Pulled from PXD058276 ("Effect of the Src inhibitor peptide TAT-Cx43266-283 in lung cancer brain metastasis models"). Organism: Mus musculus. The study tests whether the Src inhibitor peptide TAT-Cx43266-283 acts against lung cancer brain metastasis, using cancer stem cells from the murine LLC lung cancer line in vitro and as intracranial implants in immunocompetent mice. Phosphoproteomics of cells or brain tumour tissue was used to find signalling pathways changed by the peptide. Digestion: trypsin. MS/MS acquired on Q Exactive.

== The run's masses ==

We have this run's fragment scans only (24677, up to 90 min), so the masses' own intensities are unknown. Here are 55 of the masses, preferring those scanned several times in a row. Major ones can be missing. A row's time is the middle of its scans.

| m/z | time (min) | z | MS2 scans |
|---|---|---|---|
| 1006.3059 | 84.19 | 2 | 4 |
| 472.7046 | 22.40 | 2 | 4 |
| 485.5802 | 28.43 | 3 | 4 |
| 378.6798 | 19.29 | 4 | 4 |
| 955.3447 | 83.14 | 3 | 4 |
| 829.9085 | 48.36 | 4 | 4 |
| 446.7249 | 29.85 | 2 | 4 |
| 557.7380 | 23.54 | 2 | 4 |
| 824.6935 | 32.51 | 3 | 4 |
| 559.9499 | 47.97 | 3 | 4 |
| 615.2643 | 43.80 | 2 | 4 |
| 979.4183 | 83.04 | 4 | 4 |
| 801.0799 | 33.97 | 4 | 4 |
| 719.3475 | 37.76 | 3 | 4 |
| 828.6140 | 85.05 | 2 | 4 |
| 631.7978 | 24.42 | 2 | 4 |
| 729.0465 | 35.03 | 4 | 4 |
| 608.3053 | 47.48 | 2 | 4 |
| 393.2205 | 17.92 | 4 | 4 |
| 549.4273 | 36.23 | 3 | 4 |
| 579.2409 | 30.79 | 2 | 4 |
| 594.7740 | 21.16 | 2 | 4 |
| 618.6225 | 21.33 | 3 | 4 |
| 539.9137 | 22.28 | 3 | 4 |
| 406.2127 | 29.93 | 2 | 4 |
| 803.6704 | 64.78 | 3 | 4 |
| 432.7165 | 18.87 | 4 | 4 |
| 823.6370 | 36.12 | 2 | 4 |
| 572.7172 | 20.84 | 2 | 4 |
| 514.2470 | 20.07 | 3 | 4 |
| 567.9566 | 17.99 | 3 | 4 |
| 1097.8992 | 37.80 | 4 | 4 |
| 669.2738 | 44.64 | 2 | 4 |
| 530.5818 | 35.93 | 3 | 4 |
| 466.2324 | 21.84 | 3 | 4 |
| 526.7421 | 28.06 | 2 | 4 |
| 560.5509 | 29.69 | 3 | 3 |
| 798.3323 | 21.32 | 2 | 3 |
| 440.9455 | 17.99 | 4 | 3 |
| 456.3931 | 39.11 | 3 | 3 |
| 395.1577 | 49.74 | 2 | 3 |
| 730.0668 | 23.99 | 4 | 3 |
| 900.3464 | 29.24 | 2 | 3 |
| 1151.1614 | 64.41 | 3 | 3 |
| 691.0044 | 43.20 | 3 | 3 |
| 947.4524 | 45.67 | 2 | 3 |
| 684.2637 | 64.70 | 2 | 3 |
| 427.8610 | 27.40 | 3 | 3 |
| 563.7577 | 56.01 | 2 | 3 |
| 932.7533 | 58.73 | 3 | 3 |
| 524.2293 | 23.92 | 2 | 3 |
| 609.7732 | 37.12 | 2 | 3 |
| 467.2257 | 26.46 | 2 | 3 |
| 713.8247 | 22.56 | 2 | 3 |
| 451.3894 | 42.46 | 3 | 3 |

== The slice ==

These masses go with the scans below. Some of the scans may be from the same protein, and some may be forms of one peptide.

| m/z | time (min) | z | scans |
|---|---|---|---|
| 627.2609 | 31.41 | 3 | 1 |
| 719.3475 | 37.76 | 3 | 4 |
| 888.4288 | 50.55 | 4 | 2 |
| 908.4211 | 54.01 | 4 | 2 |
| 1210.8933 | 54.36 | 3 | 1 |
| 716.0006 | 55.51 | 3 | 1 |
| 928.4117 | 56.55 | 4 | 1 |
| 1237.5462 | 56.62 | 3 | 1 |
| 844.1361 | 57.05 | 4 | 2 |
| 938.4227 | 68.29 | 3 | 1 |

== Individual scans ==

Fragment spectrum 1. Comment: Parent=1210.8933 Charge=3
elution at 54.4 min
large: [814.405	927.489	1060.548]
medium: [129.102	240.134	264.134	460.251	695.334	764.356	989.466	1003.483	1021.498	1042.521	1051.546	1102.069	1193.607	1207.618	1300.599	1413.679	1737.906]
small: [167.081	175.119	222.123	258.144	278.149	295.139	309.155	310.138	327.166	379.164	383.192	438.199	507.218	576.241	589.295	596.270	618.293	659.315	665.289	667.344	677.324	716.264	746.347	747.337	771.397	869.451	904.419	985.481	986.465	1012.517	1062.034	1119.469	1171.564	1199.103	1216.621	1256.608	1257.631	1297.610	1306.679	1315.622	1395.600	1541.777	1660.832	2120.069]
Suggested sequence: EKS(ph)PPDQSAVPNT(ph)PPSTPVKLEEDLPQEPTSR (confidence 0.90); alternatively EKS(ph)PPDQSAVPNTPPST(ph)PVKLEEDLPQEPTSR (confidence 0.05)
These differ only in where the modification sits.
Peak labels (best match): 175.119 [y1] | 240.134 [b2-H2O] | 258.144 [b2] | 310.138 [internal PPD] | 327.166 [b3-H3PO4] | 383.192 [internal PPST] | 438.199 [internal PPDQ] | 460.251 [y4] | 589.295 [y5] | 596.270 [internal PPDQSA] | 716.264 [b6-H2O] | 764.356 [b7-H3PO4] | 771.397 [y13 2+] | 814.405 [y7] | 869.451 [y15 2+] | 927.489 [y8] | 1021.498 [b10-H3PO4] | 1042.521 [y9] | 1051.546 [y19-H2O 2+] | 1060.548 [y19 2+] | 1102.069 [y20-H3PO4 2+] | 1119.469 [b10] | 1171.564 [y10] | 1207.618 [y22-H3PO4 2+] | 1256.608 [y22 2+] | 1297.610 [y23-NH3 2+] | 1300.599 [y11] | 1413.679 [y12] | 1541.777 [y13] | 1737.906 [y15] | 2120.069 [y19]

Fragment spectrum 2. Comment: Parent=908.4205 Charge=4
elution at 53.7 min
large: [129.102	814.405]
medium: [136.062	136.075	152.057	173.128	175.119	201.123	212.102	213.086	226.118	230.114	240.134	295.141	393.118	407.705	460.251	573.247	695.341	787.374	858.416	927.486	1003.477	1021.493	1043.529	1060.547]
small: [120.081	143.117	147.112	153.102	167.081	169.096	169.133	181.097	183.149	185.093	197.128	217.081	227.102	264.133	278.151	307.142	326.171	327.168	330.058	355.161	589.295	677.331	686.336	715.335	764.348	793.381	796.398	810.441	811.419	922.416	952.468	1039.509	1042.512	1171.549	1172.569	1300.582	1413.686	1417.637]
Suggested sequence: EKS(ph)PPDQSAVPNT(ph)PPSTPVKLEEDLPQEPTSR (confidence 0.40); alternatively EKSPPDQSAVPNT(ph)PPST(ph)PVKLEEDLPQEPTSR (confidence 0.15); alternatively EKS(ph)PPDQSAVPNTPPST(ph)PVKLEEDLPQEPTSR (confidence 0.10); alternatively EKSPPDQS(ph)AVPNT(ph)PPSTPVKLEEDLPQEPTSR (confidence 0.10)
These differ only in where the modification sits.
Peak labels (best match): 175.119 [y1] | 240.134 [b2-H2O] | 326.171 [internal DLP] | 327.168 [b3-H3PO4] | 355.161 [internal PQE] | 393.118 [internal PNT(ph)] | 407.705 [y7 2+] | 460.251 [y4] | 589.295 [y5] | 764.348 [b7-H3PO4] | 796.398 [y7-H2O] | 814.405 [y7] | 922.416 [b9-H3PO4] | 927.486 [y8] | 1021.493 [b10-H3PO4] | 1042.512 [y9] | 1060.547 [y19 2+] | 1171.549 [y10] | 1413.686 [y12]

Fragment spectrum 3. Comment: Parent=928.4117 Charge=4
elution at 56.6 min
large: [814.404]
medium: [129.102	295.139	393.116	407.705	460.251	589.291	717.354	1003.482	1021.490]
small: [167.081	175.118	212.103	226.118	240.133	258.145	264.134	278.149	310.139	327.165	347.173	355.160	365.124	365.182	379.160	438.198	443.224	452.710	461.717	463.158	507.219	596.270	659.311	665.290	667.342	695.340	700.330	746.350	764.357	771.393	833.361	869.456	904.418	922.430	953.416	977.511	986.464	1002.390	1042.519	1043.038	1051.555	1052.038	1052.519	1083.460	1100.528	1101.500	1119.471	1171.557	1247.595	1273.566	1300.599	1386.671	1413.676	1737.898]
Compared with scan 1, this peptide measures about 79.96 Da heavier. Shared peaks include that scan's y7, y9, y10, y11, y12, y13 2+, y15 and y15 2+. Moved by the same mass, divided by the ion's charge: that scan's y19 2+ to 1100.528.
Suggested sequence: EKS(ph)PPDQSAVPNT(ph)PPST(ph)PVKLEEDLPQEPTSR (confidence 0.55); alternatively EKS(ph)PPDQSAVPNT(ph)PPS(ph)TPVKLEEDLPQEPTSR (confidence 0.35); alternatively EKSPPDQS(ph)AVPNT(ph)PPST(ph)PVKLEEDLPQEPTSR (confidence 0.05)
These differ only in where the modification sits.
Peak labels (best match): 175.118 [y1] | 212.103 [internal PN] | 226.118 [internal PQ] | 240.133 [b2-H2O] | 258.145 [b2] | 310.139 [internal PPD] | 327.165 [b3-H3PO4] | 355.160 [internal PQE] | 393.116 [internal PNT(ph)] | 407.705 [y7 2+] | 438.198 [internal PPDQ] | 443.224 [y4-NH3] | 460.251 [y4] | 461.717 [b9-H3PO4 2+] | 463.158 [internal T(ph)PPS] | 589.291 [y5] | 596.270 [internal PPDQSA] | 700.330 [y6-NH3] | 717.354 [y6] | 764.357 [b7-H3PO4] | 771.393 [y13 2+] | 814.404 [y7] | 869.456 [y15 2+] | 922.430 [b9-H3PO4] | 1002.390 [b9-H2O] | 1003.482 [y17 2+] | 1021.490 [b10-H3PO4] | 1042.519 [y9] | 1100.528 [y19 2+] | 1119.471 [b10] | 1171.557 [y10] | 1247.595 [y22-H3PO4 2+] | 1300.599 [y11] | 1413.676 [y12] | 1737.898 [y15]

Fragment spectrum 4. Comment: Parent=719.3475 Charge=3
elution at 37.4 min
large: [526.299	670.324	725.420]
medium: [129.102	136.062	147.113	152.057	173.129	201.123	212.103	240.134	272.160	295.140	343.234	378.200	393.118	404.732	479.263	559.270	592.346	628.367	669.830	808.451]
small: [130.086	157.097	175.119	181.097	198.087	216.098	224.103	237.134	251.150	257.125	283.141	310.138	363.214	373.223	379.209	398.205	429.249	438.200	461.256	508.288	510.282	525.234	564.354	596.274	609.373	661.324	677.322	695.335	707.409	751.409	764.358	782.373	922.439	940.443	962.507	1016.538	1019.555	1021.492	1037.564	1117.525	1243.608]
Suggested sequence: EKSPPDQSAVPNT(ph)PPSTPVK (confidence 0.90)
Peak labels: 129.102 [y1-H2O] | 130.086 [y1-NH3] | 147.113 [y1] | 240.134 [b2-H2O] | 310.138 [internal PPD] | 343.234 [y3] | 363.214 [y7 2+] | 393.118 [internal PNT(ph)] | 404.732 [y8-H3PO4 2+] | 438.200 [internal PPDQ] | 510.282 [y10-H3PO4 2+] | 525.234 [internal PPDQS] | 559.270 [y10 2+] | 628.367 [y6] | 707.409 [y7-H2O] | 725.420 [y7] | 764.358 [b7-H2O] | 782.373 [b7] | 808.451 [y8-H3PO4] | 940.443 [b9] | 1019.555 [y10-H3PO4] | 1021.492 [b10-H2O] | 1117.525 [y10]

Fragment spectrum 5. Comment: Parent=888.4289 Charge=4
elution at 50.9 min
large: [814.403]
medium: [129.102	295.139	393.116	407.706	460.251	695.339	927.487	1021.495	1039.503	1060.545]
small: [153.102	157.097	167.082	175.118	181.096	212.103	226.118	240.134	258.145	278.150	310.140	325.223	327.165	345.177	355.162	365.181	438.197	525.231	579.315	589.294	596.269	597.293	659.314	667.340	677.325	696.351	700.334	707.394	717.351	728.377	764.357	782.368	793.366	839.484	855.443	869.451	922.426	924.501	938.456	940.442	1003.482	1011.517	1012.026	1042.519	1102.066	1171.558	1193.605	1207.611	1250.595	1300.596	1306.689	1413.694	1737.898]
Against scan 1, the neutral mass is about 79.97 Da lighter. Recurring here: that scan's y8, y9, y10, y11, y12, y15, y15 2+ and y19 2+. Moved by the same mass: scan 1's b10 to 1039.503.
Suggested sequence: EKSPPDQSAVPNT(ph)PPSTPVKLEEDLPQEPTSR (confidence 0.98)
Peak labels: 175.118 [y1] | 212.103 [internal PN] | 226.118 [internal PQ] | 240.134 [b2-H2O] | 258.145 [b2] | 310.140 [internal PPD] | 325.223 [internal PVK] | 327.165 [b3-H2O] | 345.177 [b3] | 355.162 [internal PQE] | 393.116 [internal PNT(ph)] | 407.706 [y7 2+] | 438.197 [internal PPDQ] | 460.251 [y4] | 525.231 [internal PPDQS] | 579.315 [internal PPSTPV] | 589.294 [y5] | 596.269 [internal PPDQSA] | 700.334 [y6-NH3] | 717.351 [y6] | 764.357 [b7-H2O] | 782.368 [b7] | 814.403 [y7] | 869.451 [y15 2+] | 922.426 [b9-H2O] | 927.487 [y8] | 940.442 [b9] | 1012.026 [y18 2+] | 1021.495 [b10-H2O] | 1039.503 [b10] | 1042.519 [y9] | 1060.545 [y19 2+] | 1102.066 [y20-H3PO4 2+] | 1171.558 [y10] | 1207.611 [y22-H3PO4 2+] | 1250.595 [b12] | 1300.596 [y11] | 1413.694 [y12] | 1737.898 [y15]

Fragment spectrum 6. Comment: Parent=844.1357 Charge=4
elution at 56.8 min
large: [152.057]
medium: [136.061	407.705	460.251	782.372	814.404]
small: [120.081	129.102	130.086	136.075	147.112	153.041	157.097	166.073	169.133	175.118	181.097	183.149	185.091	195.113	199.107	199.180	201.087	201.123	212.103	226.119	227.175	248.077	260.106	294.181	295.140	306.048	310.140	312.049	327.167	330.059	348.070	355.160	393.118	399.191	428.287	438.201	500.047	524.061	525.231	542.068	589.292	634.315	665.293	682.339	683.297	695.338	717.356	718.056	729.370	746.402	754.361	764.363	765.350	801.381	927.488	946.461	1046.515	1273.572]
Suggested sequence: SPPDQSAVPNT(ph)PPST(ph)PVKLEEDLPQEPTSR (confidence 0.50); alternatively SPPDQSAVPNT(ph)PPS(ph)TPVKLEEDLPQEPTSR (confidence 0.25); alternatively SPPDQSAVPNTPPS(ph)T(ph)PVKLEEDLPQEPTSR (confidence 0.15)
These differ only in where the modification sits.
Peak labels (best match): 157.097 [a2] | 175.118 [y1] | 185.091 [b2] | 310.140 [internal PPD] | 355.160 [internal PQE] | 393.118 [internal PNT(ph)] | 399.191 [y7-NH3 2+] | 407.705 [y7 2+] | 438.201 [internal PPDQ] | 460.251 [y4] | 525.231 [b5] | 589.292 [y5] | 665.293 [b7-H2O] | 683.297 [b7] | 717.356 [y6] | 764.363 [b8-H2O] | 765.350 [b8-NH3] | 782.372 [b8] | 814.404 [y7] | 927.488 [y8]

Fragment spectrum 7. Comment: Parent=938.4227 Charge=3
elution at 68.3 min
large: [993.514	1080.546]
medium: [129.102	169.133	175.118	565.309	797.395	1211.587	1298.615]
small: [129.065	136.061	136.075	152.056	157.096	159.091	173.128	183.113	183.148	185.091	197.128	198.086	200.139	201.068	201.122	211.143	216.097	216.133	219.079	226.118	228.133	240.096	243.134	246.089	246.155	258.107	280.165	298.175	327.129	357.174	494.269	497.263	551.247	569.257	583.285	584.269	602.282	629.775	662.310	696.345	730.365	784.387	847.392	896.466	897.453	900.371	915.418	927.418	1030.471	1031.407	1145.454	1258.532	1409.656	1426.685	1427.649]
Suggested sequence: SKS(ph)STESLMNLEQSMSPVTMATFAR (confidence 0.30); alternatively SKSSTES(ph)LMNLEQSMSPVTMATFAR (confidence 0.30); alternatively SKSS(ph)TESLMNLEQSMSPVTMATFAR (confidence 0.25); alternatively SKSST(ph)ESLMNLEQSMSPVTMATFAR (confidence 0.10)
These differ only in where the modification sits.
Peak labels (best match): 157.096 [internal SP-CO] | 169.133 [internal PV-CO] | 173.128 [internal SL-CO] | 175.118 [y1] | 183.113 [internal SL-H2O] | 185.091 [internal SP] | 197.128 [internal PV] | 198.086 [internal QS-H2O] | 200.139 [internal NL-CO] | 201.068 [internal SM-H2O] | 201.122 [internal SL] | 216.097 [internal QS] | 216.133 [b2] | 219.079 [internal SM] | 228.133 [internal NL] | 240.096 [internal EQ-H2O] | 243.134 [internal LE] | 246.089 [internal MN] | 246.155 [y2] | 258.107 [internal EQ] | 280.165 [internal PVT-H2O] | 298.175 [internal PVT] | 357.174 [internal NLE] | 494.269 [y4] | 497.263 [y9 2+] | 565.309 [y5] | 602.282 [b6-H3PO4] | 629.775 [b11 2+] | 696.345 [y6] | 797.395 [y7] | 896.466 [y8] | 900.371 [b8] | 993.514 [y9] | 1031.407 [b9] | 1080.546 [y10] | 1145.454 [b10] | 1211.587 [y11] | 1258.532 [b11] | 1298.615 [y12] | 1409.656 [y13-NH3] | 1426.685 [y13]

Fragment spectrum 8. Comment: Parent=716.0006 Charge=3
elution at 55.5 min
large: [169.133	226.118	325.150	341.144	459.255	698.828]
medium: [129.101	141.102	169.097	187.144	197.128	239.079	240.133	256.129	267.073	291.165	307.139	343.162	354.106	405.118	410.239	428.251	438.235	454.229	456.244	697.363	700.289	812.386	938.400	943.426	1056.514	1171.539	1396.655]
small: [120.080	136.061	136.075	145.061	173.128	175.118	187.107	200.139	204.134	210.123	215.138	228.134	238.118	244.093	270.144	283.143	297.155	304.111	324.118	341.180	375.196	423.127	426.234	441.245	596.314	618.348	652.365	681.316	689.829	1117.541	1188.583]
Suggested sequence: S(ph)VSSIPVPQDIMDTHPASGK (confidence 0.90); alternatively SVS(ph)SIPVPQDIMDTHPASGK (confidence 0.05)
These differ only in where the modification sits.
Peak labels (best match): 129.101 [y1-H2O] | 145.061 [internal SG] | 169.097 [b2-H3PO4] | 169.133 [internal PV-CO] | 187.107 [y2-NH3] | 197.128 [internal PV] | 204.134 [y2] | 226.118 [internal PQ] | 239.079 [a2] | 244.093 [internal QD] | 256.129 [b3-H3PO4] | 267.073 [b2] | 291.165 [y3] | 341.144 [internal PQD] | 343.162 [b4-H3PO4] | 354.106 [b3] | 423.127 [b4-H2O] | 441.245 [y5-H2O] | 454.229 [internal PQDI] | 456.244 [b5-H3PO4] | 459.255 [y5] | 596.314 [y6] | 652.365 [b7-H3PO4] | 689.829 [y13-H2O 2+] | 697.363 [y7] | 698.828 [y13 2+] | 812.386 [y8] | 943.426 [y9] | 1056.514 [y10] | 1171.539 [y11] | 1396.655 [y13]

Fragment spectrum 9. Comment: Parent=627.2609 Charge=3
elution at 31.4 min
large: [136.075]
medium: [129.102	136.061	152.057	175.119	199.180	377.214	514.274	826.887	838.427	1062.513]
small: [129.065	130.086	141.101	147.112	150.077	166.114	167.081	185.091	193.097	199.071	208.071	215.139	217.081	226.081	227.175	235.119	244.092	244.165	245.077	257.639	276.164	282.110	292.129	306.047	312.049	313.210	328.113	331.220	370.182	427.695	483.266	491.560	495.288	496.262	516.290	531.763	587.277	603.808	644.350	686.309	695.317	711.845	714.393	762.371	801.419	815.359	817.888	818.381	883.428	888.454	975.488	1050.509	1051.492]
Suggested sequence: AGYTT(ph)DESSSSSLHTTR (confidence 0.85); alternatively AGYT(ph)TDESSSSSLHTTR (confidence 0.10)
These differ only in where the modification sits.
Peak labels (best match): 129.065 [b2] | 136.075 [imm(Y)] | 175.119 [y1] | 257.639 [y4 2+] | 276.164 [y2] | 292.129 [b3] | 377.214 [y3] | 496.262 [y4-H2O] | 514.274 [y4] | 531.763 [y10 2+] | 587.277 [y11-H2O 2+] | 695.317 [y13-H3PO4 2+] | 714.393 [y6] | 801.419 [y7] | 888.454 [y8] | 975.488 [y9] | 1062.513 [y10]
Probable second peptide in the scan: LLETTDRPDGHQNNLR, 3+, precursor 626.99. Ions: 227.175 [b2] | 516.290 [y4] | 644.350 [y5] | 838.427 [y7] | 1050.509 [y9]

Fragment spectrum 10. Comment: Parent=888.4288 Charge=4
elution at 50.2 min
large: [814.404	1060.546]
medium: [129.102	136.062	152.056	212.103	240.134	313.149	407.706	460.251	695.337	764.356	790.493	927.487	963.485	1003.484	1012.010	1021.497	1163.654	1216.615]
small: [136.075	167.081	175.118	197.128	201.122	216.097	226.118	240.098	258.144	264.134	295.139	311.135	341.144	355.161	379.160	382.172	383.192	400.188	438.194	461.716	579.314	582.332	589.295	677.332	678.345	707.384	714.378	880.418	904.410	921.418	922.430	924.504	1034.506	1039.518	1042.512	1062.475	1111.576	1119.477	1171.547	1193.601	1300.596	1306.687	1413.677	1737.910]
The same precursor as scan 5. A modification may sit on another residue here, which would move the fragments between the two sites. The peaks in common include scan 5's y8, y9, y10, y11, y12, y15, y18 2+ and y19 2+.
Suggested sequence: EKS(ph)PPDQSAVPNTPPSTPVKLEEDLPQEPTSR (confidence 0.80); alternatively EKSPPDQS(ph)AVPNTPPSTPVKLEEDLPQEPTSR (confidence 0.20)
These differ only in where the modification sits.
Peak labels (best match): 175.118 [y1] | 197.128 [internal VP] | 212.103 [internal PN] | 216.097 [internal QS] | 226.118 [internal PQ] | 240.134 [b2-H2O] | 258.144 [b2] | 295.139 [internal PNT-H2O] | 313.149 [internal PNT] | 341.144 [internal PDQ] | 355.161 [internal PQE] | 383.192 [internal TPPS] | 407.706 [y7 2+] | 438.194 [internal PPDQ] | 460.251 [y4] | 461.716 [b9-H3PO4 2+] | 579.314 [internal PPSTPV] | 589.295 [y5] | 764.356 [b7-H3PO4] | 814.404 [y7] | 922.430 [b9-H3PO4] | 927.487 [y8] | 963.485 [y17 2+] | 1012.010 [y18 2+] | 1021.497 [b10-H3PO4] | 1042.512 [y9] | 1060.546 [y19 2+] | 1119.477 [b10] | 1171.547 [y10] | 1216.615 [y22 2+] | 1300.596 [y11] | 1413.677 [y12] | 1737.910 [y15]

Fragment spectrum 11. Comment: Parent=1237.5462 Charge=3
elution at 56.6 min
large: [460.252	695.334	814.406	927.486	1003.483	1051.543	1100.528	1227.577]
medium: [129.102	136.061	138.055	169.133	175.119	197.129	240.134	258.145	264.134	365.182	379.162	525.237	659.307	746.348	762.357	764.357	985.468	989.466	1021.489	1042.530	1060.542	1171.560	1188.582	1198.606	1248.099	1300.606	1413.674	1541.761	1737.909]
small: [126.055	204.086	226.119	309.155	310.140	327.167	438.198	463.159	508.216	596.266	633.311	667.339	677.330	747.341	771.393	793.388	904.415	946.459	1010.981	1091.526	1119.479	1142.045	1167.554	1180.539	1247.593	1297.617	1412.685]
Relative to scan 1, this peptide measures about 79.96 Da heavier. Shared peaks include scan 1's y8, y9, y10, y11, y12, y13, y13 2+ and y15. Moved by the same mass, divided by the ion's charge: that scan's y19 2+ to 1100.528.
Suggested sequence: EKS(ph)PPDQSAVPNT(ph)PPST(ph)PVKLEEDLPQEPTSR (confidence 0.55); alternatively EKS(ph)PPDQSAVPNT(ph)PPS(ph)TPVKLEEDLPQEPTSR (confidence 0.20); alternatively EKSPPDQS(ph)AVPNT(ph)PPST(ph)PVKLEEDLPQEPTSR (confidence 0.15); alternatively EKSPPDQS(ph)AVPNT(ph)PPS(ph)TPVKLEEDLPQEPTSR (confidence 0.05)
These differ only in where the modification sits.
Peak labels (best match): 169.133 [internal VP-CO] | 175.119 [y1] | 197.129 [internal VP] | 226.119 [internal PQ] | 240.134 [b2-H2O] | 258.145 [b2] | 310.140 [internal PPD] | 327.167 [b3-H3PO4] | 438.198 [internal PPDQ] | 460.252 [y4] | 463.159 [internal T(ph)PPS] | 596.266 [internal PPDQSA] | 764.357 [b7-H3PO4] | 771.393 [y13 2+] | 814.406 [y7] | 927.486 [y8] | 1003.483 [y17 2+] | 1021.489 [b10-H3PO4] | 1042.530 [y9] | 1051.543 [y19-H3PO4 2+] | 1091.526 [y19-H2O 2+] | 1100.528 [y19 2+] | 1119.479 [b10] | 1142.045 [y20-H3PO4 2+] | 1171.560 [y10] | 1247.593 [y22-H3PO4 2+] | 1248.099 [y22-H3PO4 2+ iso1] | 1300.606 [y11] | 1413.674 [y12] | 1541.761 [y13] | 1737.909 [y15]

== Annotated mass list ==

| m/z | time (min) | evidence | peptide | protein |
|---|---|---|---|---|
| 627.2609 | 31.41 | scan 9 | AGYTT(ph)DESSSSSLHTTR (site uncertain) | Fxr2 |
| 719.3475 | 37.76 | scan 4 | EKSPPDQSAVPNT(ph)PPSTPVK | Add1 |
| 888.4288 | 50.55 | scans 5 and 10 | EKSPPDQSAVPNT(ph)PPSTPVKLEEDLPQEPTSR | Add1 |
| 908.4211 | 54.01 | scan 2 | EKS(ph)PPDQSAVPNT(ph)PPSTPVKLEEDLPQEPTSR (only a guess) | Add1, if the peptide is right |
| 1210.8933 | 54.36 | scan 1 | EKS(ph)PPDQSAVPNT(ph)PPSTPVKLEEDLPQEPTSR (site uncertain) | Add1 |
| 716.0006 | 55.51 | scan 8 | S(ph)VSSIPVPQDIMDTHPASGK (site uncertain) | Atg16l1 |
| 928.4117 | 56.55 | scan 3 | EKS(ph)PPDQSAVPNT(ph)PPST(ph)PVKLEEDLPQEPTSR (site uncertain) | Add1 |
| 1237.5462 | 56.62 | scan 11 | EKS(ph)PPDQSAVPNT(ph)PPST(ph)PVKLEEDLPQEPTSR (site uncertain) | Add1 |
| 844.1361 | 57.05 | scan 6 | SPPDQSAVPNT(ph)PPST(ph)PVKLEEDLPQEPTSR (site uncertain) | Add1 |
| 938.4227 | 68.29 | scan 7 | SKS(ph)STESLMNLEQSMSPVTMATFAR (site uncertain) | Filip1l |

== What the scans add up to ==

- Scans 1, 3, 4, 5, 6, 10 and 11: 3 peptides of Alpha-adducin (Add1, Q9QYC0). These scans cover residues 598-629 of its 735 residues. Scan 2 may belong here too.